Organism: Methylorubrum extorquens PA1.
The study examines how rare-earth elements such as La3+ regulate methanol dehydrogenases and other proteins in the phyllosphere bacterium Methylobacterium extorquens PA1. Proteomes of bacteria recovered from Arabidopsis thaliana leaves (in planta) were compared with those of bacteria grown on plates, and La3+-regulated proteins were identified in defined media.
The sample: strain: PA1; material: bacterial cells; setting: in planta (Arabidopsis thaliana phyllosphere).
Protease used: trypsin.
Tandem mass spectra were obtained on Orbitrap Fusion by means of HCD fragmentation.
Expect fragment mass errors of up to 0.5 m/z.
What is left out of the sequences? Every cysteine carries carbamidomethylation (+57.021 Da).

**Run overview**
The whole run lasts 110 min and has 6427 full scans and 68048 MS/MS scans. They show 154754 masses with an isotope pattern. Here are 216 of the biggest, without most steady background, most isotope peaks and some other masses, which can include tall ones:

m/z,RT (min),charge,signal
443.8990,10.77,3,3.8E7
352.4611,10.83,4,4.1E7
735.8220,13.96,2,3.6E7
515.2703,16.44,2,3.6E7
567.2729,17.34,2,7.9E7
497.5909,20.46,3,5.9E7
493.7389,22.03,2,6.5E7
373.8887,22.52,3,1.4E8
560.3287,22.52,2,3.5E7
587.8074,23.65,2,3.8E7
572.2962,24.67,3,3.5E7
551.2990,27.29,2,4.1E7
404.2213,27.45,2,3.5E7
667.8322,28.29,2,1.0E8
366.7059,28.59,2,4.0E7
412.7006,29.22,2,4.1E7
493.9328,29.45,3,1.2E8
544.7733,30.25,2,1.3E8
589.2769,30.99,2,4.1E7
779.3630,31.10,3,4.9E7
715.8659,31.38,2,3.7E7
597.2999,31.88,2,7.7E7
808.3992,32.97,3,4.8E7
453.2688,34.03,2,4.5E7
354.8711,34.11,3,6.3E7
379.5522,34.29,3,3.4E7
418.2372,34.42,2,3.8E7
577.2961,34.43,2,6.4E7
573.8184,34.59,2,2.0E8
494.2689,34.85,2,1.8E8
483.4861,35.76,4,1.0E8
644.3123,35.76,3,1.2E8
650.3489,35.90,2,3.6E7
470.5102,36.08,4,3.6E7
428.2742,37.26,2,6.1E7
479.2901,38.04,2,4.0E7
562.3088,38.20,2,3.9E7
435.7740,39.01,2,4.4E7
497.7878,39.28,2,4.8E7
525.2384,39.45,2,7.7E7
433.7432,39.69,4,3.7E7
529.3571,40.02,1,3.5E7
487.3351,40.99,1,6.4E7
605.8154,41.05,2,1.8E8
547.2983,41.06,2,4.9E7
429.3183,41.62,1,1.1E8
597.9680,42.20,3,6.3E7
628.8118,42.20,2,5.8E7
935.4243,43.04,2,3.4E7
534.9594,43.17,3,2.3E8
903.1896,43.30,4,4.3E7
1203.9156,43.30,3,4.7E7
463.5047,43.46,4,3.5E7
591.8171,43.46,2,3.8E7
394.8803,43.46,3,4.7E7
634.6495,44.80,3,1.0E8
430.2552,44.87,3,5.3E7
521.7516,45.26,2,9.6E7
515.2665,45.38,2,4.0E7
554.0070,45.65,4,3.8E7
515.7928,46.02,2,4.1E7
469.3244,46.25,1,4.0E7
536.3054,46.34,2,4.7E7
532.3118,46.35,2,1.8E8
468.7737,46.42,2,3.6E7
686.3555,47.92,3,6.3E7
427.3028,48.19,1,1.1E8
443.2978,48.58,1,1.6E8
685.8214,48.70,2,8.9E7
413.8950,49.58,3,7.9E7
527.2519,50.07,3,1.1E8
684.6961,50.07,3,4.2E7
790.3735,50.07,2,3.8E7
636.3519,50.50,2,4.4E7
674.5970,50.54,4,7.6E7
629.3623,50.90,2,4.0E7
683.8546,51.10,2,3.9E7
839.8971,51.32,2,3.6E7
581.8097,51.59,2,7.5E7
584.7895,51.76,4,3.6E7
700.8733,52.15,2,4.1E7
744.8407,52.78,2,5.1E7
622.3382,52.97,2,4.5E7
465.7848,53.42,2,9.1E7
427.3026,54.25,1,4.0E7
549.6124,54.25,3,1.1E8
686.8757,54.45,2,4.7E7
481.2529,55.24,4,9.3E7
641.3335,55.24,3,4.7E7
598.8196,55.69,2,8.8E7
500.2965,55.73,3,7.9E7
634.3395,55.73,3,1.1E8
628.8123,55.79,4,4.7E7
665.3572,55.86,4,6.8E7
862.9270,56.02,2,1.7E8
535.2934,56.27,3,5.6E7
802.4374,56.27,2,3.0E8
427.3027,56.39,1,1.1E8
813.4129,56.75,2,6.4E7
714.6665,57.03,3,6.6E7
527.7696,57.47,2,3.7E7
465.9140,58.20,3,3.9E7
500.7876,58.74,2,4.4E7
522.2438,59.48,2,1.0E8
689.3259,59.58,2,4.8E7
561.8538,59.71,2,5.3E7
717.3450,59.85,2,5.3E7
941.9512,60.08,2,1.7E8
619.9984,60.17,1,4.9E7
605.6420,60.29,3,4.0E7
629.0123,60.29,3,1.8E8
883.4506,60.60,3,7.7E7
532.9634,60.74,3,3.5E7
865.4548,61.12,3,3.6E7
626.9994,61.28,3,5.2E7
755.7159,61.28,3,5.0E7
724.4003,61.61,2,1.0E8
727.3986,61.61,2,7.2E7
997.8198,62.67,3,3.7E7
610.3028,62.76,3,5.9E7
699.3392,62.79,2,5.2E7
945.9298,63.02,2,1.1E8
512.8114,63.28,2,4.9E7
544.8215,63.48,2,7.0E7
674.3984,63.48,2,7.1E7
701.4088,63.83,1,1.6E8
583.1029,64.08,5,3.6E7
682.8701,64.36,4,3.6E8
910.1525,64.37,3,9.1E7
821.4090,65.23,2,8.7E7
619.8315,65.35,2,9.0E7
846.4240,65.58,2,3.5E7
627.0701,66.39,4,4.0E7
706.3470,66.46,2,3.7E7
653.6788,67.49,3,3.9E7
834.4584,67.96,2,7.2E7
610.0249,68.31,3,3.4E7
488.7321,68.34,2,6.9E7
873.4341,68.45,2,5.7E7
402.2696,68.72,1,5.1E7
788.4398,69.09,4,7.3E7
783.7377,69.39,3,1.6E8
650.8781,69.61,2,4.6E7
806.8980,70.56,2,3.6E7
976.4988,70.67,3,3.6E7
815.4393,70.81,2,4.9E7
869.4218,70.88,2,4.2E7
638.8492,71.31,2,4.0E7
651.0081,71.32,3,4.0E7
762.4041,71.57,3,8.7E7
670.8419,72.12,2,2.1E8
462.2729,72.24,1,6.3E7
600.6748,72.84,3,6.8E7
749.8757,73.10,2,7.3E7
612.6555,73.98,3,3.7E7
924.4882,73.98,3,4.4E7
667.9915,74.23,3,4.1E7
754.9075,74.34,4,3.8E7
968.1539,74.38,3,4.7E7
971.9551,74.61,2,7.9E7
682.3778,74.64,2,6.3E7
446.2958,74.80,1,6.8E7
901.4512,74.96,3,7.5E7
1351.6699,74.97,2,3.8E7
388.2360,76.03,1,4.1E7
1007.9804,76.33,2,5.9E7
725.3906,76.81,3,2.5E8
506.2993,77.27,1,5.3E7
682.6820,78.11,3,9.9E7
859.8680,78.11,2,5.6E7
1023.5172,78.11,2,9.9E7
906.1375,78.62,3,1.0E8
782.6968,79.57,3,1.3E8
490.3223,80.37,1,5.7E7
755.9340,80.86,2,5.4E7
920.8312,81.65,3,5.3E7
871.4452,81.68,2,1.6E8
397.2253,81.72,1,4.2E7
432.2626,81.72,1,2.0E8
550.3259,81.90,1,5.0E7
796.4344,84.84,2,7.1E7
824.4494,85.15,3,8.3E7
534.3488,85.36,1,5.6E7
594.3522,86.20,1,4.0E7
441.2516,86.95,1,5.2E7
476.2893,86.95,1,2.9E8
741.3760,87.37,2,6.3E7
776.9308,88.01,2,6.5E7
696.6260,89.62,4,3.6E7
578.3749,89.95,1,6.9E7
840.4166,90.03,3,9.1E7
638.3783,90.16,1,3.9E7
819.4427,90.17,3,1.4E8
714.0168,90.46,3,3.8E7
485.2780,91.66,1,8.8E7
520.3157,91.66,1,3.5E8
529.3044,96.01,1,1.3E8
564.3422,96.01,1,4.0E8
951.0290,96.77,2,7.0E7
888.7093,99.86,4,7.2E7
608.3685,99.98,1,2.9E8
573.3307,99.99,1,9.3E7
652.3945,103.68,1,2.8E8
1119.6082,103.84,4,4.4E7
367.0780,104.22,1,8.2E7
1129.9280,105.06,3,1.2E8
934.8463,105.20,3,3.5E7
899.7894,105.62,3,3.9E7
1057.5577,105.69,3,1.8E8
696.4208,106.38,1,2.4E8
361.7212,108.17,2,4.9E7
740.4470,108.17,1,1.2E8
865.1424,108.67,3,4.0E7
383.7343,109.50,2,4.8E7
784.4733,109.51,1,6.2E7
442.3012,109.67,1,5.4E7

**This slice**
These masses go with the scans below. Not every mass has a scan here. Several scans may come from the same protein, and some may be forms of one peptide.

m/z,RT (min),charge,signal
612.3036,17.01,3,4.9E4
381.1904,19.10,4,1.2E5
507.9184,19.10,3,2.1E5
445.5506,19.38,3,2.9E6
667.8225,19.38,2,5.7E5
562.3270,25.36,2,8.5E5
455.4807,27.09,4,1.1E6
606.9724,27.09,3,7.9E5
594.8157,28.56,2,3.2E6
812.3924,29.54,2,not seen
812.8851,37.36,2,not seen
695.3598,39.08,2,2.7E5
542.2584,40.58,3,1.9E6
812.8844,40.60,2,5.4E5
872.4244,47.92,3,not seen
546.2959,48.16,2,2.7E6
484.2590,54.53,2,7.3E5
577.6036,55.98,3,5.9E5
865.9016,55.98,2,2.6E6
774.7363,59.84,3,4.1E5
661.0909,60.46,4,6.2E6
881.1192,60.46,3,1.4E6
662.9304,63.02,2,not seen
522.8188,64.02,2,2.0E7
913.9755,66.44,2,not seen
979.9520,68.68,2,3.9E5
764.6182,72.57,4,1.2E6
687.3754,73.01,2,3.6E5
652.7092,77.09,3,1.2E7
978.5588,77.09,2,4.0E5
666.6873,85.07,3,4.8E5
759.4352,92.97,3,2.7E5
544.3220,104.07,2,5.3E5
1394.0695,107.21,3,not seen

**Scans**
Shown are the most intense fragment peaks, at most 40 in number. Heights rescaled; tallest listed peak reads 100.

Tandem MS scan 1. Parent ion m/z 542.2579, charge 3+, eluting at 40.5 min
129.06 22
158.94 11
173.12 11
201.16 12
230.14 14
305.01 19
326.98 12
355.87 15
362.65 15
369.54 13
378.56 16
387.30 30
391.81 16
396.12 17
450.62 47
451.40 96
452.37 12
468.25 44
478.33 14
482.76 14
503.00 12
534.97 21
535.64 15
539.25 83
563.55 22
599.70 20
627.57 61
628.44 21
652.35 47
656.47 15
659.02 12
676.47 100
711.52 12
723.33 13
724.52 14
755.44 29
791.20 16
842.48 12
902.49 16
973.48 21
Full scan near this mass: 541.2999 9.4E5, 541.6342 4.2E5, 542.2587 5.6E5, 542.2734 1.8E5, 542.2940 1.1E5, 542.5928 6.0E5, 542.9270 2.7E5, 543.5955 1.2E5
ID: N[Deamidated]GTFHSEQAIAYGTK
Probability correct: 0.99
Other possibilities: none
Source protein: Succinate--CoA ligase [ADP-forming] subunit alpha (sucD, A0AAX3WME1, Methylorubrum extorquens)
Fragment assignments:
129.06 22 y1-H2O+
158.94 11 ?
173.12 11 b2+
201.16 12 ?
230.14 14 y2-H2O+
305.01 19 y3+
326.98 12 y6++
355.87 15 ?
362.65 15 y7++
369.54 13 ?
378.56 16 ?
387.30 30 ?
391.81 16 ?
396.12 17 ?
450.62 47 ?
451.40 96 y12+++ or b8++
452.37 12 ?
468.25 44 y4+
478.33 14 b9-H2O++
482.76 14 ?
503.00 12 ?
534.97 21 ?
535.64 15 ?
539.25 83 y5+
563.55 22 ?
599.70 20 ?
627.57 61 ?
628.44 21 ?
652.35 47 y6+
656.47 15 ?
659.02 12 ?
676.47 100 y12++
711.52 12 ?
723.33 13 y7+
724.52 14 ?
755.44 29 y14++
791.20 16 ?
842.48 12 ?
902.49 16 b8+
973.48 21 b9+

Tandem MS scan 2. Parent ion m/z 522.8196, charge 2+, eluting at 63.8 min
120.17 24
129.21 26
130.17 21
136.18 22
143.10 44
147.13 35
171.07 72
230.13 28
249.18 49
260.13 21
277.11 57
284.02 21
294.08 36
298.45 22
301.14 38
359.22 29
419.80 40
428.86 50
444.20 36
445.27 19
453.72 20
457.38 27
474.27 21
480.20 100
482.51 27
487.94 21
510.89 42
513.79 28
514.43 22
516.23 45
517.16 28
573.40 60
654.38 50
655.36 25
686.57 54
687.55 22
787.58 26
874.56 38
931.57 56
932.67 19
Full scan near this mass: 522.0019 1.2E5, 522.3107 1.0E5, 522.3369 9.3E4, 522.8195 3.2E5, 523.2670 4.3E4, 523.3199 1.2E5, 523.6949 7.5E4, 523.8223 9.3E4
ID: LGSTLVDVLK
Probability correct: 0.99
Other possibilities: none
Source protein: Succinate--CoA ligase [ADP-forming] subunit alpha (sucD, A0AAX3WME1, Methylorubrum extorquens)
Fragment assignments:
120.17 24 ?
129.21 26 y1-H2O+
130.17 21 ?
136.18 22 ?
143.10 44 a2+
147.13 35 y1+
171.07 72 b2+
230.13 28 a3+
249.18 49 ?
260.13 21 y2+
277.11 57 ?
284.02 21 ?
294.08 36 ?
298.45 22 ?
301.14 38 ?
359.22 29 b4+ or y3+
419.80 40 ?
428.86 50 ?
444.20 36 ?
445.27 19 ?
453.72 20 ?
457.38 27 y4-NH3+ or y9-H2O++
474.27 21 y4+
480.20 100 ?
482.51 27 ?
487.94 21 ?
510.89 42 ?
513.79 28 prec-H2O++
514.43 22 ?
516.23 45 ?
517.16 28 ?
573.40 60 y5+
654.38 50 ?
655.36 25 ?
686.57 54 y6+
687.55 22 y6+ isotope
787.58 26 y7+
874.56 38 y8+
931.57 56 y9+
932.67 19 y9+ isotope

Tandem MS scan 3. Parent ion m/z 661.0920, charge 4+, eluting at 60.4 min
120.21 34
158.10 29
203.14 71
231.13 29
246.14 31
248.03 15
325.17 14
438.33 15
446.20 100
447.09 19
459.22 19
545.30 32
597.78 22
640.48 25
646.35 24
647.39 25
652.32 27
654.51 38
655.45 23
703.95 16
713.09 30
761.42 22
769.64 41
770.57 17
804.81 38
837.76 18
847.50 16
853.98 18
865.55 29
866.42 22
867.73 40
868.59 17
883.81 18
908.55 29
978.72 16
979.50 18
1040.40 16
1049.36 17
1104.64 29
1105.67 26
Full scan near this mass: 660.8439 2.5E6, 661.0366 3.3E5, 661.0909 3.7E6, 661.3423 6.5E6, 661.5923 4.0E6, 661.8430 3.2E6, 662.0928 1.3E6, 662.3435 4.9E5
ID: MVGGTSPGKGGSTHLGLPVFDTVAEAR
Probability correct: 0.90
Other possibilities: none
Source protein: Succinate--CoA ligase [ADP-forming] subunit alpha (sucD, A0AAX3WME1, Methylorubrum extorquens)
Fragment assignments:
120.21 34 Imm-F
158.10 29 y1-NH3+
203.14 71 a2+
231.13 29 b2+
246.14 31 y2+
248.03 15 ?
325.17 14 ?
438.33 15 ?
446.20 100 y4+ or b5+
447.09 19 ?
459.22 19 ?
545.30 32 y5+
597.78 22 ?
640.48 25 ?
646.35 24 y6+
647.39 25 ?
652.32 27 y19+++
654.51 38 ?
655.45 23 ?
703.95 16 b16-H2O++ or y21+++
713.09 30 b16++
761.42 22 y7+
769.64 41 b17++
770.57 17 ?
804.81 38 y25+++
837.76 18 y26+++
847.50 16 ?
853.98 18 ?
865.55 29 ?
866.42 22 ?
867.73 40 b19++
868.59 17 ?
883.81 18 ?
908.55 29 y8+
978.72 16 ?
979.50 18 ?
1040.40 16 ?
1049.36 17 b22++
1104.64 29 y10+
1105.67 26 ?

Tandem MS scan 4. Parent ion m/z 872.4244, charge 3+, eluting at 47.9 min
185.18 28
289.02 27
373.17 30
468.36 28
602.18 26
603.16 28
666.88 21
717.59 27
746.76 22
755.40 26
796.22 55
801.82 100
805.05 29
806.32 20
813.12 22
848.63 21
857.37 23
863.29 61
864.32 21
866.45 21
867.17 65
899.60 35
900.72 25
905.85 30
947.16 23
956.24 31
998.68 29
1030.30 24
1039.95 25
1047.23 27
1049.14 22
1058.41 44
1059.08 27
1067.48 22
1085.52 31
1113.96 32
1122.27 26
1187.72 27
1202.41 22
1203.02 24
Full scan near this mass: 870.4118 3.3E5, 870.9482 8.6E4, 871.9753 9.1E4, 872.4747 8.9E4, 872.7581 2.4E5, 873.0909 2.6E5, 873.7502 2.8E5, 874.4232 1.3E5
ID: VICQGFTGKN[Deamidated]GTFHSEQAIAYGTK
Probability correct: 0.85
Other possibilities: none
Source protein: Succinate--CoA ligase [ADP-forming] subunit alpha (sucD, A0AAX3WME1, Methylorubrum extorquens)
Fragment assignments:
185.18 28 a2+
289.02 27 ?
373.17 30 b3+
468.36 28 y4+
602.18 26 ?
603.16 28 ?
666.88 21 ?
717.59 27 ?
746.76 22 ?
755.40 26 y14++
796.22 55 ?
801.82 100 y22+++
805.05 29 ?
806.32 20 b7+
813.12 22 y15++
848.63 21 ?
857.37 23 ?
863.29 61 b8+
864.32 21 b8+ isotope
866.45 21 prec-H2O+++
867.17 65 ?
899.60 35 ?
900.72 25 ?
905.85 30 y17++
947.16 23 b17++ or y18-H2O++
956.24 31 y18++
998.68 29 ?
1030.30 24 ?
1039.95 25 ?
1047.23 27 ?
1049.14 22 y20-H2O++
1058.41 44 y20++
1059.08 27 ?
1067.48 22 y10+
1085.52 31 ?
1113.96 32 ?
1122.27 26 y21++
1187.72 27 ?
1202.41 22 y22++
1203.02 24 ?

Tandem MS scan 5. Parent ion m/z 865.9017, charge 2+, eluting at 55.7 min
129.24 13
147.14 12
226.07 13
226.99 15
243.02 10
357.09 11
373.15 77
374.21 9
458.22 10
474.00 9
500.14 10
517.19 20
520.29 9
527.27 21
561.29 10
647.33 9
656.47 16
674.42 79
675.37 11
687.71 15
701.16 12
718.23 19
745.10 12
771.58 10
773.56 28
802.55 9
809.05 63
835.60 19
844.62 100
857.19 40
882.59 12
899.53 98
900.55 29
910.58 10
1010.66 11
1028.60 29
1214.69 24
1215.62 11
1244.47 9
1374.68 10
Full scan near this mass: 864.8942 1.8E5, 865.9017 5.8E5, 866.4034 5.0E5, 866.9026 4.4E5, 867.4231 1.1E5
ID: [Carbamyl]-AAGNCWEPKPGFPEK
Probability correct: 0.85
Other possibilities: none
Source protein: Methanol dehydrogenase [cytochrome c] subunit 2 (mxaI, A0A2N9AL61, Methylorubrum extorquens)
Fragment assignments:
129.24 13 ?
147.14 12 y1+
226.07 13 b3-NH3+
226.99 15 ?
243.02 10 b3+
357.09 11 b4+
373.15 77 y3+
374.21 9 y3+ isotope
458.22 10 ?
474.00 9 ?
500.14 10 b5-NH3+
517.19 20 b5+
520.29 9 y4+
527.27 21 ?
561.29 10 ?
647.33 9 ?
656.47 16 ?
674.42 79 y6+
675.37 11 y6+ isotope
687.71 15 ?
701.16 12 ?
718.23 19 ?
745.10 12 y12++
771.58 10 ?
773.56 28 y13++
802.55 9 y7+
809.05 63 y14++
835.60 19 ?
844.62 100 ?
857.19 40 prec-H2O++
882.59 12 y8-NH3+
899.53 98 y8+
900.55 29 y8+ isotope
910.58 10 ?
1010.66 11 ?
1028.60 29 y9+
1214.69 24 y10+
1215.62 11 y10+ isotope
1244.47 9 ?
1374.68 10 y11+

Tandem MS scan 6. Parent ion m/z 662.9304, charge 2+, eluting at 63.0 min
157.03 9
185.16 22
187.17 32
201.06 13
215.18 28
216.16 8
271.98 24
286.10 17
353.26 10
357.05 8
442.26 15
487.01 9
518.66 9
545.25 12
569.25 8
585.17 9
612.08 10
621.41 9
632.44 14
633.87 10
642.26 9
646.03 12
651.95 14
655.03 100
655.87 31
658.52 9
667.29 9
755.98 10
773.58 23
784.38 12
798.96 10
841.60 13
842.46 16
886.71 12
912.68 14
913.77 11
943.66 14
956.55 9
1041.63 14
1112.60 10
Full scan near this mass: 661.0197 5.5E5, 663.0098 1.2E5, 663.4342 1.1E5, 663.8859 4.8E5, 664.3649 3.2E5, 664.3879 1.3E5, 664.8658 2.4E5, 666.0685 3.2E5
ID: not identified

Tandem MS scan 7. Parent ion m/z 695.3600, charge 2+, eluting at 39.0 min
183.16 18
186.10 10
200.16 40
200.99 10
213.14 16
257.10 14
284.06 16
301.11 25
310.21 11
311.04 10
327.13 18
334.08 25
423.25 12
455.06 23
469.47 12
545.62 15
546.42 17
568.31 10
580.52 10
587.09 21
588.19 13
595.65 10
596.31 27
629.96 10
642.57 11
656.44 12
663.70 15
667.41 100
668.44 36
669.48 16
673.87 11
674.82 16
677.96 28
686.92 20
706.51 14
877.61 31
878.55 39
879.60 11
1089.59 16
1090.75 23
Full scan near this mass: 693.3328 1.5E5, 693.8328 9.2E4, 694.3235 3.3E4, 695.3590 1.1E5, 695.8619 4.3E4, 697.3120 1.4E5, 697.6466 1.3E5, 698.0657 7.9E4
ID: AQTPDPIPGGSPPR
Probability correct: 0.90
Other possibilities: none
Source protein: DUF2125 domain-containing protein (BK022_08110, A0A1S1P8T8, Methylorubrum extorquens)
Fragment assignments:
183.16 18 b2-NH3+
186.10 10 ?
200.16 40 b2+
200.99 10 ?
213.14 16 ?
257.10 14 ?
284.06 16 ?
301.11 25 b3+
310.21 11 ?
311.04 10 ?
327.13 18 ?
334.08 25 ?
423.25 12 ?
455.06 23 ?
469.47 12 ?
545.62 15 y11++
546.42 17 ?
568.31 10 ?
580.52 10 ?
587.09 21 ?
588.19 13 ?
595.65 10 ?
596.31 27 ?
629.96 10 ?
642.57 11 ?
656.44 12 ?
663.70 15 ?
667.41 100 y7+
668.44 36 y7+ isotope
669.48 16 ?
673.87 11 ?
674.82 16 ?
677.96 28 ?
686.92 20 ?
706.51 14 ?
877.61 31 y9+
878.55 39 ?
879.60 11 ?
1089.59 16 y11+
1090.75 23 ?

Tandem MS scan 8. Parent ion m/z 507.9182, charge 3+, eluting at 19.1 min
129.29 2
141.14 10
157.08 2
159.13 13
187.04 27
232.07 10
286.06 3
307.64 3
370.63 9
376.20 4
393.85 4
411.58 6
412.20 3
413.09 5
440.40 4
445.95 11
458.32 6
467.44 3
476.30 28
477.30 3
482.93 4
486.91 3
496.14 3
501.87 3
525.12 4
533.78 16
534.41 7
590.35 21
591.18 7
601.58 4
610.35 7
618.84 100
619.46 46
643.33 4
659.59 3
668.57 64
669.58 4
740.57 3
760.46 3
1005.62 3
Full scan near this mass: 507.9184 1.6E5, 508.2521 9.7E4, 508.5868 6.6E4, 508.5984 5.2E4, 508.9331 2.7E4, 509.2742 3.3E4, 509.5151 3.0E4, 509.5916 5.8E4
ID: GEVGLDEAHRPEGR
Probability correct: 0.99
Other possibilities: none
Source protein: DUF2125 domain-containing protein (BK022_08110, A0A1S1P8T8, Methylorubrum extorquens)
Fragment assignments:
129.29 2 ?
141.14 10 ?
157.08 2 y1-H2O+
159.13 13 a2+
187.04 27 b2+
232.07 10 y2+
286.06 3 b3+
307.64 3 y5++
370.63 9 ?
376.20 4 y6++
393.85 4 ?
411.58 6 ?
412.20 3 ?
413.09 5 ?
440.40 4 ?
445.95 11 b9-H2O++ or y12+++
458.32 6 y4+
467.44 3 ?
476.30 28 y8++
477.30 3 ?
482.93 4 ?
486.91 3 ?
496.14 3 ?
501.87 3 ?
525.12 4 ?
533.78 16 y9++
534.41 7 ?
590.35 21 y10++
591.18 7 ?
601.58 4 ?
610.35 7 ?
618.84 100 y11++
619.46 46 ?
643.33 4 ?
659.59 3 ?
668.57 64 y12++
669.58 4 ?
740.57 3 ?
760.46 3 ?
1005.62 3 ?

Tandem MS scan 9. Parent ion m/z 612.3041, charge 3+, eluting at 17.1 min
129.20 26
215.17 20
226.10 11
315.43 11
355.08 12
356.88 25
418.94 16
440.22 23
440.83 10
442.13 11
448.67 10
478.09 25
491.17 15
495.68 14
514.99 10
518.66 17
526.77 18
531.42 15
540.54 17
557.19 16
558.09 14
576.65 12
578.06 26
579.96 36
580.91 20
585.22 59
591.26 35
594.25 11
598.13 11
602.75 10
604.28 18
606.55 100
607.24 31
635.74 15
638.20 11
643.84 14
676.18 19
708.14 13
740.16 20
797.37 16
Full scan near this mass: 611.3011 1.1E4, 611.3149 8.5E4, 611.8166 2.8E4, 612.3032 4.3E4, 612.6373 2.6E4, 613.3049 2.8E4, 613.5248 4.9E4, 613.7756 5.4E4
ID: ELNKQADSIKQM[Oxidation]EER
Probability correct: 0.99
Other possibilities: none
Source protein: Methanol dehydrogenase [cytochrome c] subunit 2 (mxaI, A0A2N9AL61, Methylorubrum extorquens)
Fragment assignments:
129.20 26 ?
215.17 20 a2+
226.10 11 ?
315.43 11 ?
355.08 12 ?
356.88 25 ?
418.94 16 y6++
440.22 23 ?
440.83 10 ?
442.13 11 ?
448.67 10 ?
478.09 25 ?
491.17 15 ?
495.68 14 ?
514.99 10 ?
518.66 17 y8++
526.77 18 ?
531.42 15 ?
540.54 17 ?
557.19 16 ?
558.09 14 ?
576.65 12 y9++
578.06 26 ?
579.96 36 y4+
580.91 20 ?
585.22 59 ?
591.26 35 ?
594.25 11 ?
598.13 11 ?
602.75 10 ?
604.28 18 ?
606.55 100 prec-H2O+++
607.24 31 ?
635.74 15 ?
638.20 11 ?
643.84 14 ?
676.18 19 y11++
708.14 13 y5+
740.16 20 y12++
797.37 16 y13++

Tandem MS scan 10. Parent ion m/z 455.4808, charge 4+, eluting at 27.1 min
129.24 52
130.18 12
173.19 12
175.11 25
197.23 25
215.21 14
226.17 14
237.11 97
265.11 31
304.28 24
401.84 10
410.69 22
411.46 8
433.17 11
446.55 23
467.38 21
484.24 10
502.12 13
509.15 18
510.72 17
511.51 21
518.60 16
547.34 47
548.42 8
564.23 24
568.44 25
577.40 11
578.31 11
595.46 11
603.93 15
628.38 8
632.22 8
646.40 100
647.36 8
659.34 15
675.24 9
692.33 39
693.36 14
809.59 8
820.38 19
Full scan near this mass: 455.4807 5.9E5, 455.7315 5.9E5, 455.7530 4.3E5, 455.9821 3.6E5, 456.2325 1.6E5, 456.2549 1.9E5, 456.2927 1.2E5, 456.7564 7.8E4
Relative to scan 9, the neutral mass is about 16.00 Da lighter. Shifted by that mass, divided by the ion's charge: scan 9's y4+ to 564.23, y5+ to 692.33, y6++ to 410.69, y8++ to 510.72, y9++ to 568.44.
ID: ELNKQADSIKQMEER
Probability correct: 0.99
Other possibilities: none
Source protein: Methanol dehydrogenase [cytochrome c] subunit 2 (mxaI, A0A2N9AL61, Methylorubrum extorquens)
Fragment assignments:
129.24 52 ?
130.18 12 ?
173.19 12 ?
175.11 25 y1+
197.23 25 ?
215.21 14 a2+
226.17 14 ?
237.11 97 ?
265.11 31 ?
304.28 24 y2+
401.84 10 ?
410.69 22 y6++
411.46 8 ?
433.17 11 y3+
446.55 23 ?
467.38 21 y7++
484.24 10 ?
502.12 13 ?
509.15 18 ?
510.72 17 y8++
511.51 21 ?
518.60 16 ?
547.34 47 ?
548.42 8 ?
564.23 24 y4+
568.44 25 y9++
577.40 11 ?
578.31 11 ?
595.46 11 ?
603.93 15 y10++
628.38 8 b11++
632.22 8 ?
646.40 100 ?
647.36 8 ?
659.34 15 ?
675.24 9 y5-NH3+
692.33 39 y5+
693.36 14 y5+ isotope
809.59 8 ?
820.38 19 y6+

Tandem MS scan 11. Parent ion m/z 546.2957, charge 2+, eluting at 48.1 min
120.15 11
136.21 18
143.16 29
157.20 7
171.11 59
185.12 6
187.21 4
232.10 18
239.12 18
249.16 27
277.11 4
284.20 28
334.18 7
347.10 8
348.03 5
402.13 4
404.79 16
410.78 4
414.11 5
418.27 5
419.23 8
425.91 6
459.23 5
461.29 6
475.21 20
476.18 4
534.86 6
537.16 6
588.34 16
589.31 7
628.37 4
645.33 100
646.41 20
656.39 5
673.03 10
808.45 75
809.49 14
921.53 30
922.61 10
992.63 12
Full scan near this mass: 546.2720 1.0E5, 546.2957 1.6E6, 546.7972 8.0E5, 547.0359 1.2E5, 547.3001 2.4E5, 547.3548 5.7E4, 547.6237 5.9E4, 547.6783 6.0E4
ID: VALYGLQDGR
Probability correct: 0.99
Other possibilities: none
Source protein: Cell envelope protein SmpA (BK022_07570, A0A1S1P753, Methylorubrum extorquens)
Fragment assignments:
120.15 11 ?
136.21 18 Imm-Y
143.16 29 a2+
157.20 7 y1-H2O+
171.11 59 b2+
185.12 6 ?
187.21 4 ?
232.10 18 y2+
239.12 18 ?
249.16 27 ?
277.11 4 ?
284.20 28 b3+
334.18 7 ?
347.10 8 y3+
348.03 5 ?
402.13 4 ?
404.79 16 y7++
410.78 4 ?
414.11 5 ?
418.27 5 ?
419.23 8 a4+
425.91 6 ?
459.23 5 ?
461.29 6 y8++
475.21 20 y4+
476.18 4 y4+ isotope
534.86 6 ?
537.16 6 ?
588.34 16 y5+
589.31 7 y5+ isotope
628.37 4 y6-NH3+
645.33 100 y6+
646.41 20 y6+ isotope
656.39 5 ?
673.03 10 ?
808.45 75 y7+
809.49 14 y7+ isotope
921.53 30 y8+
922.61 10 y8+ isotope
992.63 12 y9+

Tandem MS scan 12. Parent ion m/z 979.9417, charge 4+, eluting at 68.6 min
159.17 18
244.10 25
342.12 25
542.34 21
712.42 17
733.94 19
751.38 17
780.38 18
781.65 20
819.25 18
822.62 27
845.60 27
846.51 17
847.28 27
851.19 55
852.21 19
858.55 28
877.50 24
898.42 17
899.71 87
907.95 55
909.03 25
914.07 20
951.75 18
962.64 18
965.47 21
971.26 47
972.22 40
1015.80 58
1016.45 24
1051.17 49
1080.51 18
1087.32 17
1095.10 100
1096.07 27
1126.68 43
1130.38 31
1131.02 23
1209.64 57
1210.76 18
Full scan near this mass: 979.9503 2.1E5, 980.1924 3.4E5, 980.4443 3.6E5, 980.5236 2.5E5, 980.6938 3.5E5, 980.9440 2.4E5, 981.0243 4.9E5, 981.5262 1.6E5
ID: no peptide assigned

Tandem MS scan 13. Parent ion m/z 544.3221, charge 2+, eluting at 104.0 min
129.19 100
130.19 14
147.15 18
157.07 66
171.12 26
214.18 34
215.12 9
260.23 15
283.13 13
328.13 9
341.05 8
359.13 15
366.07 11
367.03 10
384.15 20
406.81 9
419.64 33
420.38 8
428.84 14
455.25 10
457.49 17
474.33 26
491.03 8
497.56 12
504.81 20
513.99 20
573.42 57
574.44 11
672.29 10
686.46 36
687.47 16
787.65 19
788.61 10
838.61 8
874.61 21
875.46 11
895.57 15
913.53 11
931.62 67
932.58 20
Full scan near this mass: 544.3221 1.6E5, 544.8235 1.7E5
Relative to scan 2, this peptide measures about 43.00 Da heavier. Shared peaks include that scan's y1+, y2+, y4+, y5+, y6+, y7+, y8+ and y9+. Moved by the same mass: that scan's b2+ to 214.18.
ID: [Carbamyl]-LGSTLVDVLK
Probability correct: 0.90
Other possibilities: none
Source protein: Succinate--CoA ligase [ADP-forming] subunit alpha (sucD, A0AAX3WME1, Methylorubrum extorquens)
Fragment assignments:
129.19 100 a1+
130.19 14 ?
147.15 18 y1+
157.07 66 b1+
171.12 26 ?
214.18 34 b2+
215.12 9 ?
260.23 15 y2+
283.13 13 b3-H2O+
328.13 9 ?
341.05 8 ?
359.13 15 ?
366.07 11 ?
367.03 10 ?
384.15 20 b4-H2O+
406.81 9 ?
419.64 33 ?
420.38 8 ?
428.84 14 ?
455.25 10 ?
457.49 17 ?
474.33 26 y4+
491.03 8 ?
497.56 12 ?
504.81 20 ?
513.99 20 ?
573.42 57 y5+
574.44 11 y5+ isotope
672.29 10 ?
686.46 36 y6+
687.47 16 y6+ isotope
787.65 19 y7+
788.61 10 y7+ isotope
838.61 8 ?
874.61 21 y8+
875.46 11 y8+ isotope
895.57 15 ?
913.53 11 y9-H2O+ or a9+
931.62 67 y9+
932.58 20 y9+ isotope

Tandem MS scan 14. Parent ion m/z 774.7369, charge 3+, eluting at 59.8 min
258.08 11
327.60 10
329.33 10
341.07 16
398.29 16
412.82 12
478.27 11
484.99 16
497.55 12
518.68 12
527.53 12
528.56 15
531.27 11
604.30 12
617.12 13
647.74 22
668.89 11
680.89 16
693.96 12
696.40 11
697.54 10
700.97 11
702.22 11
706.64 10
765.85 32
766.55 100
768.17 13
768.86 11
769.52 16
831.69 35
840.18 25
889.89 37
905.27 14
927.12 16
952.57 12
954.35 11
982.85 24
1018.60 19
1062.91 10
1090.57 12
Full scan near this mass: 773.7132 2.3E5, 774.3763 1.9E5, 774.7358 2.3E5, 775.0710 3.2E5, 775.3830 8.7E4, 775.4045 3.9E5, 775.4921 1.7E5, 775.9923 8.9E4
ID: ERAKQMSVYLEPPVYDQLR
Probability correct: 0.98
Other possibilities: none
Source protein: Antitoxin-like ribbon-helix-helix domain-containing protein (KEC54_18645, A0AAX3WAG5, Methylorubrum extorquens)
Fragment assignments:
258.08 11 a2+
327.60 10 ?
329.33 10 ?
341.07 16 ?
398.29 16 ?
412.82 12 ?
478.27 11 b12+++
484.99 16 b4+
497.55 12 ?
518.68 12 ?
527.53 12 ?
528.56 15 ?
531.27 11 y4+
604.30 12 ?
617.12 13 ?
647.74 22 ?
668.89 11 ?
680.89 16 ?
693.96 12 y5+
696.40 11 ?
697.54 10 ?
700.97 11 ?
702.22 11 ?
706.64 10 ?
765.85 32 b13++
766.55 100 ?
768.17 13 ?
768.86 11 prec-H2O+++
769.52 16 ?
831.69 35 ?
840.18 25 ?
889.89 37 ?
905.27 14 ?
927.12 16 ?
952.57 12 ?
954.35 11 b16++
982.85 24 ?
1018.60 19 ?
1062.91 10 ?
1090.57 12 ?

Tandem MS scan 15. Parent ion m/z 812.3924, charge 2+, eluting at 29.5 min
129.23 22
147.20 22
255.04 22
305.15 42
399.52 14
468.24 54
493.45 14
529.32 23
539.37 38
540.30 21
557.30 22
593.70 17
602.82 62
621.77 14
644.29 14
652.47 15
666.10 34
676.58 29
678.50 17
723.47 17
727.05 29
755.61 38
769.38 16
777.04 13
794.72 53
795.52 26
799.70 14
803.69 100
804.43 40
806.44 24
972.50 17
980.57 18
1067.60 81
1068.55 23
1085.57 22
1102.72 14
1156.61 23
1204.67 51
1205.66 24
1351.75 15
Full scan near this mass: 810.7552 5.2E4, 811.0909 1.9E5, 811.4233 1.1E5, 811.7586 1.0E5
Relative to scan 1, this peptide measures about 0.98 Da lighter. The peaks in common include scan 1's y3+, y4+, y5+, y6+, y7+, y12++ and y14++.
ID: NGTFHSEQAIAYGTK
Probability correct: 0.99
Other possibilities: none
Source protein: Succinate--CoA ligase [ADP-forming] subunit alpha (sucD, A0AAX3WME1, Methylorubrum extorquens)
Fragment assignments:
129.23 22 y1-H2O+
147.20 22 y1+
255.04 22 b3-H2O+
305.15 42 y3+
399.52 14 ?
468.24 54 y4+
493.45 14 ?
529.32 23 a5+
539.37 38 y5+
540.30 21 ?
557.30 22 b5+
593.70 17 ?
602.82 62 y11++
621.77 14 ?
644.29 14 b6+
652.47 15 y6+
666.10 34 ?
676.58 29 y12++
678.50 17 ?
723.47 17 y7+
727.05 29 y13++
755.61 38 y14++
769.38 16 ?
777.04 13 ?
794.72 53 ?
795.52 26 ?
799.70 14 ?
803.69 100 prec-H2O++
804.43 40 ?
806.44 24 ?
972.50 17 b9+
980.57 18 y9+
1067.60 81 y10+
1068.55 23 ?
1085.57 22 b10+
1102.72 14 ?
1156.61 23 b11+
1204.67 51 y11+
1205.66 24 y11+ isotope
1351.75 15 y12+

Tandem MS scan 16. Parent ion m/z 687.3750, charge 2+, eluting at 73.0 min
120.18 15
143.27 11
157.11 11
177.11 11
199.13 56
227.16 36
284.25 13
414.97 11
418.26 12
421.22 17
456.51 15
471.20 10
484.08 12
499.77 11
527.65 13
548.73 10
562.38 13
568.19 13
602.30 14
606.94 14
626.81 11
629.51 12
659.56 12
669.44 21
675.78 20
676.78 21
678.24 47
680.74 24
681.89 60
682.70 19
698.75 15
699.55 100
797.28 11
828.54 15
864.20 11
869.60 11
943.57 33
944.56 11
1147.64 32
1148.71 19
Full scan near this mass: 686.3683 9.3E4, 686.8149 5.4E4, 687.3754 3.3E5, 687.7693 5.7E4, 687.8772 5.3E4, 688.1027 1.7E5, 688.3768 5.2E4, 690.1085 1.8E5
ID: LLGFDEPAITAAR
Probability correct: 0.99
Other possibilities: none
Source protein: Co-chaperone DjlA N-terminal domain-containing protein (TK0001_1906, A0A2N9AMD9, Methylorubrum extorquens)
Fragment assignments:
120.18 15 Imm-F
143.27 11 ?
157.11 11 y1-H2O+
177.11 11 ?
199.13 56 a2+
227.16 36 b2+
284.25 13 b3+
414.97 11 y8++
418.26 12 y4+
421.22 17 ?
456.51 15 ?
471.20 10 ?
484.08 12 ?
499.77 11 ?
527.65 13 ?
548.73 10 ?
562.38 13 ?
568.19 13 ?
602.30 14 y6+
606.94 14 ?
626.81 11 ?
629.51 12 ?
659.56 12 ?
669.44 21 ?
675.78 20 ?
676.78 21 ?
678.24 47 prec-H2O++
680.74 24 ?
681.89 60 ?
682.70 19 ?
698.75 15 ?
699.55 100 y7+
797.28 11 ?
828.54 15 y8+
864.20 11 ?
869.60 11 ?
943.57 33 y9+
944.56 11 y9+ isotope
1147.64 32 y11+
1148.71 19 y11+ isotope

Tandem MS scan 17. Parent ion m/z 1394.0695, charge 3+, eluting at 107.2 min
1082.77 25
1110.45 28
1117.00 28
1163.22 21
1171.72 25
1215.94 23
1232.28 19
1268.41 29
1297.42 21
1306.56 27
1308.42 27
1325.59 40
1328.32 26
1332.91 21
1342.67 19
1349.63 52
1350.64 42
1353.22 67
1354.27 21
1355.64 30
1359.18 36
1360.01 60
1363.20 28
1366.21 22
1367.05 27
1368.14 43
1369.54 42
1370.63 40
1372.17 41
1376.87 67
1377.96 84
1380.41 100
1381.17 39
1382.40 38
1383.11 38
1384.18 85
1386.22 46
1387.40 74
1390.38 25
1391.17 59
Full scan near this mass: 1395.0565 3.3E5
ID: unknown

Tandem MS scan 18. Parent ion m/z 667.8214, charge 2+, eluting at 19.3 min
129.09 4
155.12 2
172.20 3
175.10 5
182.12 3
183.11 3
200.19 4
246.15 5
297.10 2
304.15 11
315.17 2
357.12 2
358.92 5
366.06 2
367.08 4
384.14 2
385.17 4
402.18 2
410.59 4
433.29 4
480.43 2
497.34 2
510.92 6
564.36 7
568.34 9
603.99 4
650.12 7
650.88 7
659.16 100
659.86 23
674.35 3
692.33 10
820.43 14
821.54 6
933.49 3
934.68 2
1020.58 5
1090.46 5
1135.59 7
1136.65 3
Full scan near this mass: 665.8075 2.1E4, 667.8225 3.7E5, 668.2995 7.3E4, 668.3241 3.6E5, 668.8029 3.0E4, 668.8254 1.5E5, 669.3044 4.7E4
Against scan 10, this peptide measures about 484.27 Da lighter. The peaks in common include that scan's y2+, y3+, y4+, y5+, y6+, y8++, y9++ and y10++.
ID: QADSIKQMEER
Probability correct: 0.99
Other possibilities: none
Source protein: Methanol dehydrogenase [cytochrome c] subunit 2 (mxaI, A0A2N9AL61, Methylorubrum extorquens)
Fragment assignments:
129.09 4 ?
155.12 2 ?
172.20 3 a2+
175.10 5 y1+
182.12 3 b2-H2O+
183.11 3 ?
200.19 4 b2+
246.15 5 ?
297.10 2 b3-H2O+
304.15 11 y2+
315.17 2 b3+
357.12 2 ?
358.92 5 ?
366.06 2 ?
367.08 4 ?
384.14 2 b4-H2O+
385.17 4 b4-NH3+
402.18 2 b4+
410.59 4 ?
433.29 4 y3+
480.43 2 ?
497.34 2 b5-H2O+
510.92 6 y8++
564.36 7 y4+
568.34 9 y9++
603.99 4 y10++
650.12 7 ?
650.88 7 ?
659.16 100 prec-H2O++
659.86 23 ?
674.35 3 y5-H2O+
692.33 10 y5+
820.43 14 y6+
821.54 6 y6+ isotope
933.49 3 y7+
934.68 2 y7+ isotope
1020.58 5 y8+
1090.46 5 ?
1135.59 7 y9+
1136.65 3 y9+ isotope

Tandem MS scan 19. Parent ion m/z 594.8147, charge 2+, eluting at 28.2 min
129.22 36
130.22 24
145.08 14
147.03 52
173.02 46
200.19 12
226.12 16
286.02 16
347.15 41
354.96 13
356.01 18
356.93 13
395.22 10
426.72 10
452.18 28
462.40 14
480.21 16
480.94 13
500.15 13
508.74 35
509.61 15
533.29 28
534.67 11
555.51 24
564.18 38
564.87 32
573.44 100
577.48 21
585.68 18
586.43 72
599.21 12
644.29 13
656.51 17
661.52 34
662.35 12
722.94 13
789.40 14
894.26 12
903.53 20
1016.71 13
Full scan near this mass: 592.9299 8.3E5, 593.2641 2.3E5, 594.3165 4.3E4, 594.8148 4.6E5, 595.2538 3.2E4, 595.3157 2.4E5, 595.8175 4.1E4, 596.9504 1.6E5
ID: [Carbamyl]-ELNKQADSIK
Probability correct: 0.90
Other possibilities: none
Source protein: Methanol dehydrogenase [cytochrome c] subunit 2 (mxaI, A0A2N9AL61, Methylorubrum extorquens)
Fragment assignments:
129.22 36 y1-H2O+
130.22 24 ?
145.08 14 a1+
147.03 52 y1+
173.02 46 b1+
200.19 12 ?
226.12 16 ?
286.02 16 b2+
347.15 41 y3+
354.96 13 ?
356.01 18 ?
356.93 13 ?
395.22 10 y7++
426.72 10 ?
452.18 28 y8++
462.40 14 y4+
480.21 16 ?
480.94 13 ?
500.15 13 a4+ or y9-H2O++
508.74 35 y9++
509.61 15 ?
533.29 28 y5+
534.67 11 ?
555.51 24 ?
564.18 38 ?
564.87 32 ?
573.44 100 ?
577.48 21 ?
585.68 18 prec-H2O++
586.43 72 ?
599.21 12 ?
644.29 13 y6-NH3+
656.51 17 b5+
661.52 34 y6+
662.35 12 y6+ isotope
722.94 13 ?
789.40 14 y7+
894.26 12 ?
903.53 20 y8+
1016.71 13 y9+

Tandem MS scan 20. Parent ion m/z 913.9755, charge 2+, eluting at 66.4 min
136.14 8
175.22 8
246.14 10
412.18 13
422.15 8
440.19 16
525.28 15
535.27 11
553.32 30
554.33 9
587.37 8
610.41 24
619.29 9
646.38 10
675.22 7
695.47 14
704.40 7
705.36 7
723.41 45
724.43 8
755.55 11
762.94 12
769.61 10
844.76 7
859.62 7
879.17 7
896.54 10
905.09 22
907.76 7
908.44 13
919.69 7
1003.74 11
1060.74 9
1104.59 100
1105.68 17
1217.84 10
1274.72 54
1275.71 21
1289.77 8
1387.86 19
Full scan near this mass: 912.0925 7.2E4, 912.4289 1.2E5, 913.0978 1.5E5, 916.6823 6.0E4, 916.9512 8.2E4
Relative to scan 3, this peptide measures about 814.40 Da lighter. The peaks in common include that scan's y2+, y6+, y8+ and y10+.
ID: GGSTHLGLPVFDTVAEAR
Probability correct: 0.99
Other possibilities: none
Source protein: Succinate--CoA ligase [ADP-forming] subunit alpha (sucD, A0AAX3WME1, Methylorubrum extorquens)
Fragment assignments:
136.14 8 ?
175.22 8 y1+
246.14 10 y2+
412.18 13 a5+
422.15 8 b5-H2O+
440.19 16 b5+
525.28 15 a6+
535.27 11 b6-H2O+
553.32 30 b6+
554.33 9 b6+ isotope
587.37 8 ?
610.41 24 b7+
619.29 9 ?
646.38 10 y6+
675.22 7 ?
695.47 14 a8+
704.40 7 ?
705.36 7 b8-H2O+
723.41 45 b8+
724.43 8 b8+ isotope
755.55 11 ?
762.94 12 y14++
769.61 10 ?
844.76 7 ?
859.62 7 ?
879.17 7 ?
896.54 10 ?
905.09 22 prec-H2O++
907.76 7 ?
908.44 13 y8+
919.69 7 b10+
1003.74 11 ?
1060.74 9 ?
1104.59 100 y10+
1105.68 17 y10+ isotope
1217.84 10 y11+
1274.72 54 y12+
1275.71 21 y12+ isotope
1289.77 8 ?
1387.86 19 y13+

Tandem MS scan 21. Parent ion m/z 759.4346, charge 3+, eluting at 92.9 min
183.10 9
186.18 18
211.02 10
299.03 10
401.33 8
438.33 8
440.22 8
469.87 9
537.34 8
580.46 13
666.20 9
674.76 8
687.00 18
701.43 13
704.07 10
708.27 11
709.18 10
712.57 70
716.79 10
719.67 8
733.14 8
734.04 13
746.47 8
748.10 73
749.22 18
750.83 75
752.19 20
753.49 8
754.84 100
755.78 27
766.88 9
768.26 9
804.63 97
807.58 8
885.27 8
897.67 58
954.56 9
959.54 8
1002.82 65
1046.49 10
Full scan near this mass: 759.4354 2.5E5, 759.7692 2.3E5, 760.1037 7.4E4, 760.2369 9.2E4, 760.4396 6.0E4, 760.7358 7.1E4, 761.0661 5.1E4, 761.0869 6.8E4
ID: NASPLWLAPAPLLLASASATRR
Probability correct: 0.90
Other possibilities: none
Source protein: Nucleoside triphosphate pyrophosphatase (maf, A0AAX3WJJ6, Methylorubrum extorquens)
Fragment assignments:
183.10 9 ?
186.18 18 b2+
211.02 10 ?
299.03 10 ?
401.33 8 y8-H2O++
438.33 8 ?
440.22 8 ?
469.87 9 ?
537.34 8 ?
580.46 13 ?
666.20 9 ?
674.76 8 ?
687.00 18 ?
701.43 13 ?
704.07 10 ?
708.27 11 ?
709.18 10 ?
712.57 70 y14++
716.79 10 ?
719.67 8 ?
733.14 8 ?
734.04 13 ?
746.47 8 ?
748.10 73 y15++
749.22 18 ?
750.83 75 ?
752.19 20 ?
753.49 8 prec-H2O+++
754.84 100 ?
755.78 27 ?
766.88 9 ?
768.26 9 ?
804.63 97 y16++
807.58 8 ?
885.27 8 ?
897.67 58 y17++
954.56 9 y18++
959.54 8 ?
1002.82 65 y19++
1046.49 10 y20++

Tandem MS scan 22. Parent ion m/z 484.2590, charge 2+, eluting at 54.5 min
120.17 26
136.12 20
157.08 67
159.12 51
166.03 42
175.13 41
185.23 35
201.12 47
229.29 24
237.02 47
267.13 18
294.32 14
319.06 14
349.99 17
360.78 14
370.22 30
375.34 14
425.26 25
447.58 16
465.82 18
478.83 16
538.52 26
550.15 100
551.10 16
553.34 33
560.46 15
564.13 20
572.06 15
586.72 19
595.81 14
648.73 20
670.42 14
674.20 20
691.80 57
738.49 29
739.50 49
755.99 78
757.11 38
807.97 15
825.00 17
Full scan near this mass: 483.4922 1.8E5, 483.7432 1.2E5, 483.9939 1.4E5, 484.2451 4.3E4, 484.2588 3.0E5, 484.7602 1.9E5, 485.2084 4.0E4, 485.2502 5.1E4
ID: unassigned

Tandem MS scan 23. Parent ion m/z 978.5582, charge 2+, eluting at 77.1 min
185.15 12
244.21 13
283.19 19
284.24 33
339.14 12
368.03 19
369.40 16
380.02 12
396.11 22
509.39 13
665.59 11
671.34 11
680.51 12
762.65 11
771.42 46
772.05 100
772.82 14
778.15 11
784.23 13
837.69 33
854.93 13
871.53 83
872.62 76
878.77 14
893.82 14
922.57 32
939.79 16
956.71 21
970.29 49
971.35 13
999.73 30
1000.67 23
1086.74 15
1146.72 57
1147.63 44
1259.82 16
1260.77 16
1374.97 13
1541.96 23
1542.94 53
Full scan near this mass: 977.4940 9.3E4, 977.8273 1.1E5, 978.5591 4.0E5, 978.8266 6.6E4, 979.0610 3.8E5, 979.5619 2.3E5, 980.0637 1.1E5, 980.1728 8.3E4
ID: IGIMPANIFKPGSVGIVSR
Probability correct: 0.90
Other possibilities: none
Source protein: Succinate--CoA ligase [ADP-forming] subunit alpha (sucD, A0AAX3WME1, Methylorubrum extorquens)
Fragment assignments:
185.15 12 ?
244.21 13 y2-H2O+
283.19 19 ?
284.24 33 b3+
339.14 12 ?
368.03 19 ?
369.40 16 ?
380.02 12 ?
396.11 22 ?
509.39 13 ?
665.59 11 ?
671.34 11 ?
680.51 12 b7-NH3+
762.65 11 y15-H2O++
771.42 46 y15++
772.05 100 ?
772.82 14 ?
778.15 11 ?
784.23 13 ?
837.69 33 ?
854.93 13 ?
871.53 83 y9+
872.62 76 ?
878.77 14 ?
893.82 14 y17++
922.57 32 ?
939.79 16 ?
956.71 21 ?
970.29 49 ?
971.35 13 ?
999.73 30 y10+
1000.67 23 y10+ isotope
1086.74 15 ?
1146.72 57 y11+
1147.63 44 y11+ isotope
1259.82 16 y12+
1260.77 16 y12+ isotope
1374.97 13 ?
1541.96 23 y15+
1542.94 53 ?

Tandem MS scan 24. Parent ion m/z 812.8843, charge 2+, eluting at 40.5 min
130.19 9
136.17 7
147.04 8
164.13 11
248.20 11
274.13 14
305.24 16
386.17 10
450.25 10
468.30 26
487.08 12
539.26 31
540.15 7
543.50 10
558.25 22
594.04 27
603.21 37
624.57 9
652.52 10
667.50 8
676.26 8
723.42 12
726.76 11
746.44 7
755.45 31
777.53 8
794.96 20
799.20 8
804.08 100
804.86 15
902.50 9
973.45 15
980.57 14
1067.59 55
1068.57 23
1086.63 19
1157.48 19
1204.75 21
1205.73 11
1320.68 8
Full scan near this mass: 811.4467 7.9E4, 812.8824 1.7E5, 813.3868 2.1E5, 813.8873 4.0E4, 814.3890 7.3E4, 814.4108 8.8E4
The same neutral mass as scan 1, at another charge and at about the same time. The peaks in common include that scan's b9+, y3+, y4+, y5+, y6+, y7+, y12++ and y14++.
ID: N[Deamidated]GTFHSEQAIAYGTK
Probability correct: 0.99
Other possibilities: none
Source protein: Succinate--CoA ligase [ADP-forming] subunit alpha (sucD, A0AAX3WME1, Methylorubrum extorquens)
Fragment assignments:
130.19 9 y1-NH3+
136.17 7 Imm-Y
147.04 8 y1+
164.13 11 ?
248.20 11 y2+
274.13 14 b3+
305.24 16 y3+
386.17 10 ?
450.25 10 y4-H2O+
468.30 26 y4+
487.08 12 ?
539.26 31 y5+
540.15 7 y5+ isotope
543.50 10 ?
558.25 22 b5+
594.04 27 y11-H2O++
603.21 37 y11++
624.57 9 ?
652.52 10 y6+
667.50 8 y12-H2O++
676.26 8 y12++
723.42 12 y7+
726.76 11 ?
746.44 7 ?
755.45 31 y14++
777.53 8 ?
794.96 20 ?
799.20 8 ?
804.08 100 prec-H2O++
804.86 15 ?
902.50 9 b8+
973.45 15 b9+
980.57 14 y9+
1067.59 55 y10+
1068.57 23 ?
1086.63 19 b10+
1157.48 19 b11+
1204.75 21 y11+
1205.73 11 y11+ isotope
1320.68 8 b12+

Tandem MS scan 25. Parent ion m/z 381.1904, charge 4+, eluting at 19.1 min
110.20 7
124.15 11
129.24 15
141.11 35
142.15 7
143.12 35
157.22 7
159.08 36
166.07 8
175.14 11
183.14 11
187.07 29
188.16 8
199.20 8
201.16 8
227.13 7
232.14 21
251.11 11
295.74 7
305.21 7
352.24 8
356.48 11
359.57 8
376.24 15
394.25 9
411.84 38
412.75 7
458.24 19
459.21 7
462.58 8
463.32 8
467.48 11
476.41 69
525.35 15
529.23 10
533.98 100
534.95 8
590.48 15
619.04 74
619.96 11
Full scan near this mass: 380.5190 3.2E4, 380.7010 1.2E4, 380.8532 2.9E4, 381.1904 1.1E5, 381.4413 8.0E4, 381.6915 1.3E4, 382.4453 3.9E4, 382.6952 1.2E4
Same neutral mass as scan 8, in a different charge state and at about the same time. Recurring here: that scan's b2+, y2+, y4+, y6++, y8++, y9++, y10++ and y11++.
ID: GEVGLDEAHRPEGR
Probability correct: 0.99
Other possibilities: none
Source protein: DUF2125 domain-containing protein (BK022_08110, A0A1S1P8T8, Methylorubrum extorquens)
Fragment assignments:
110.20 7 Imm-H
124.15 11 ?
129.24 15 ?
141.11 35 ?
142.15 7 ?
143.12 35 ?
157.22 7 y1-H2O+
159.08 36 a2+
166.07 8 ?
175.14 11 y1+
183.14 11 ?
187.07 29 b2+
188.16 8 ?
199.20 8 ?
201.16 8 ?
227.13 7 ?
232.14 21 y2+
251.11 11 ?
295.74 7 ?
305.21 7 ?
352.24 8 ?
356.48 11 y9+++
359.57 8 ?
376.24 15 y6++
394.25 9 y10+++
411.84 38 y7++
412.75 7 ?
458.24 19 y4+
459.21 7 y4+ isotope
462.58 8 ?
463.32 8 ?
467.48 11 ?
476.41 69 y8++
525.35 15 ?
529.23 10 ?
533.98 100 y9++
534.95 8 ?
590.48 15 y10++
619.04 74 y11++
619.96 11 ?

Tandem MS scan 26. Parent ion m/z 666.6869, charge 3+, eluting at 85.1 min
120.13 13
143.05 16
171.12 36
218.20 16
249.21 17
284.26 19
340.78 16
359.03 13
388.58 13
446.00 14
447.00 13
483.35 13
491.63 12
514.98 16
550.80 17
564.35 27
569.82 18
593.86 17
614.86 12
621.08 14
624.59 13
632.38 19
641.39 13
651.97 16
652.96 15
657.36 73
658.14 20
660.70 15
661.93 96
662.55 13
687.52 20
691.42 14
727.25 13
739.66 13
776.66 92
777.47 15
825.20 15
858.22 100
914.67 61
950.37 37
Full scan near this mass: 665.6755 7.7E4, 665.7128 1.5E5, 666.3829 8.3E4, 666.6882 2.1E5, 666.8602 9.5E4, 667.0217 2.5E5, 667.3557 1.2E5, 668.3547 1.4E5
Against scan 11, the neutral mass is about 906.46 Da heavier. The peaks in common include that scan's b2+ and b3+. Moved by the same mass, divided by the ion's charge: that scan's y7++ to 858.22 (y14++ here), y8++ to 914.67 (y15++ here).
ID: VALYGLQDGRVFDFIER
Probability correct: 0.99
Other possibilities: none
Source protein: Cell envelope protein SmpA (BK022_07570, A0A1S1P753, Methylorubrum extorquens)
Fragment assignments:
120.13 13 Imm-F
143.05 16 a2+
171.12 36 b2+
218.20 16 ?
249.21 17 ?
284.26 19 b3+
340.78 16 ?
359.03 13 ?
388.58 13 ?
446.00 14 ?
447.00 13 ?
483.35 13 ?
491.63 12 ?
514.98 16 ?
550.80 17 ?
564.35 27 y4+
569.82 18 y9++
593.86 17 ?
614.86 12 ?
621.08 14 ?
624.59 13 ?
632.38 19 ?
641.39 13 ?
651.97 16 ?
652.96 15 ?
657.36 73 ?
658.14 20 ?
660.70 15 ?
661.93 96 ?
662.55 13 ?
687.52 20 ?
691.42 14 y11++
727.25 13 ?
739.66 13 ?
776.66 92 y13++
777.47 15 ?
825.20 15 ?
858.22 100 y14++
914.67 61 y15++
950.37 37 y16++

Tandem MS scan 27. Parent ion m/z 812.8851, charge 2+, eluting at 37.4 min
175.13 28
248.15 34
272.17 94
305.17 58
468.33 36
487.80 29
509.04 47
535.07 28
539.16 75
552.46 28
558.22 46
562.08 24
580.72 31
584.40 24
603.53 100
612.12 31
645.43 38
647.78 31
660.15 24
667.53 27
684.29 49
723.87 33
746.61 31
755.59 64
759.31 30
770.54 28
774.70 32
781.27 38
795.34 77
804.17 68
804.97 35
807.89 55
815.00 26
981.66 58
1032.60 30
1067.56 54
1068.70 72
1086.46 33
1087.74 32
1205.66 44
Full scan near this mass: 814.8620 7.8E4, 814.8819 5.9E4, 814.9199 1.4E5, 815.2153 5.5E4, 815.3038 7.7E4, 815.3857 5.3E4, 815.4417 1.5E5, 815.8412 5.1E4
ID: N[Deamidated]GTFHSEQAIAYGTK
Probability correct: 0.30
Other possibilities: none
Source protein: Succinate--CoA ligase [ADP-forming] subunit alpha (sucD, A0AAX3WME1, Methylorubrum extorquens), if the peptide is right
Fragment assignments:
175.13 28 ?
248.15 34 y2+
272.17 94 ?
305.17 58 y3+
468.33 36 y4+
487.80 29 ?
509.04 47 ?
535.07 28 ?
539.16 75 y5+
552.46 28 ?
558.22 46 b5+
562.08 24 ?
580.72 31 ?
584.40 24 ?
603.53 100 ?
612.12 31 ?
645.43 38 b6+
647.78 31 ?
660.15 24 ?
667.53 27 y12-H2O++
684.29 49 ?
723.87 33 ?
746.61 31 ?
755.59 64 y14++
759.31 30 ?
770.54 28 ?
774.70 32 ?
781.27 38 ?
795.34 77 ?
804.17 68 prec-H2O++
804.97 35 ?
807.89 55 ?
815.00 26 ?
981.66 58 ?
1032.60 30 ?
1067.56 54 y10+
1068.70 72 ?
1086.46 33 b10+
1087.74 32 ?
1205.66 44 ?

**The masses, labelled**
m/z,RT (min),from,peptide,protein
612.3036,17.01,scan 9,ELNKQADSIKQM[Oxidation]EER,mxaI
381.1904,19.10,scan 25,GEVGLDEAHRPEGR,DUF2125 domain-containing protein (A0A1S1P8T8)
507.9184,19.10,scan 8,GEVGLDEAHRPEGR,DUF2125 domain-containing protein (A0A1S1P8T8)
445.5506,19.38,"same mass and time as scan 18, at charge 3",QADSIKQMEER,mxaI
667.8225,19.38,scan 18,QADSIKQMEER,mxaI
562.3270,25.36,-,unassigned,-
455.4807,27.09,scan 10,ELNKQADSIKQMEER,mxaI
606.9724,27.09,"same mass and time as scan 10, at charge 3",ELNKQADSIKQMEER,mxaI
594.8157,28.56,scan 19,[Carbamyl]-ELNKQADSIK,mxaI
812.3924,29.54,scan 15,NGTFHSEQAIAYGTK,sucD
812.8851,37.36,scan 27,N[Deamidated]GTFHSEQAIAYGTK (only a guess),"sucD, if the peptide is right"
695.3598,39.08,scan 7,AQTPDPIPGGSPPR,DUF2125 domain-containing protein (A0A1S1P8T8)
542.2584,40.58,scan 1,N[Deamidated]GTFHSEQAIAYGTK,sucD
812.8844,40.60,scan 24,N[Deamidated]GTFHSEQAIAYGTK,sucD
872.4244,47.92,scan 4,VICQGFTGKN[Deamidated]GTFHSEQAIAYGTK,sucD
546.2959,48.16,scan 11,VALYGLQDGR,Cell envelope protein SmpA (A0A1S1P753)
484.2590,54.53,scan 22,unassigned,-
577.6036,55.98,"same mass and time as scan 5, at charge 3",[Carbamyl]-AAGNCWEPKPGFPEK,mxaI
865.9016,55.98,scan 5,[Carbamyl]-AAGNCWEPKPGFPEK,mxaI
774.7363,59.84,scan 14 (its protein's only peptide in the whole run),ERAKQMSVYLEPPVYDQLR,Antitoxin-like ribbon-helix-helix domain-containing protein (A0AAX3WAG5) (rests on one peptide)
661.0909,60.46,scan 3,MVGGTSPGKGGSTHLGLPVFDTVAEAR,sucD
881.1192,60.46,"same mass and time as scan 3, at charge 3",MVGGTSPGKGGSTHLGLPVFDTVAEAR,sucD
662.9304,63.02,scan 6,unassigned,-
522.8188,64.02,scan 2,LGSTLVDVLK,sucD
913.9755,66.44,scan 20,GGSTHLGLPVFDTVAEAR,sucD
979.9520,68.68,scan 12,unassigned,-
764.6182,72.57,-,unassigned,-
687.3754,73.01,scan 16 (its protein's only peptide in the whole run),LLGFDEPAITAAR,Co-chaperone DjlA N-terminal domain-containing protein (A0A2N9AMD9) (rests on one peptide)
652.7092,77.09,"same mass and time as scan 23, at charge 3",IGIMPANIFKPGSVGIVSR,sucD
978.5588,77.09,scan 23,IGIMPANIFKPGSVGIVSR,sucD
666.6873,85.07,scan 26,VALYGLQDGRVFDFIER,Cell envelope protein SmpA (A0A1S1P753)
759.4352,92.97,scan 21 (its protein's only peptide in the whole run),NASPLWLAPAPLLLASASATRR,maf (rests on one peptide)
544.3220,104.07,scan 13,[Carbamyl]-LGSTLVDVLK,sucD
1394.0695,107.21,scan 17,unassigned,-

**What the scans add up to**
- Scans 1, 2, 3, 4, 13, 15, 20, 23 and 24: 6 peptides of Succinate--CoA ligase [ADP-forming] subunit alpha (sucD, A0AAX3WME1, Methylorubrum extorquens). These scans cover residues 11-61, 135-153 and 284-293 of its 295 residues. Scan 27 may belong here too.
- Scans 5, 9, 10, 18 and 19: 4 peptides of Methanol dehydrogenase [cytochrome c] subunit 2 (mxaI, A0A2N9AL61, Methylorubrum extorquens). These scans cover residues 30-44 and 58-72 of its 96 residues.
- Scans 7, 8 and 25: 2 peptides of DUF2125 domain-containing protein (BK022_08110, A0A1S1P8T8, Methylorubrum extorquens). These scans cover residues 2-15 and 267-280 of its 367 residues.
- Scans 11 and 26: 2 peptides of Cell envelope protein SmpA (BK022_07570, A0A1S1P753, Methylorubrum extorquens). These scans cover residues 108-124 of its 165 residues.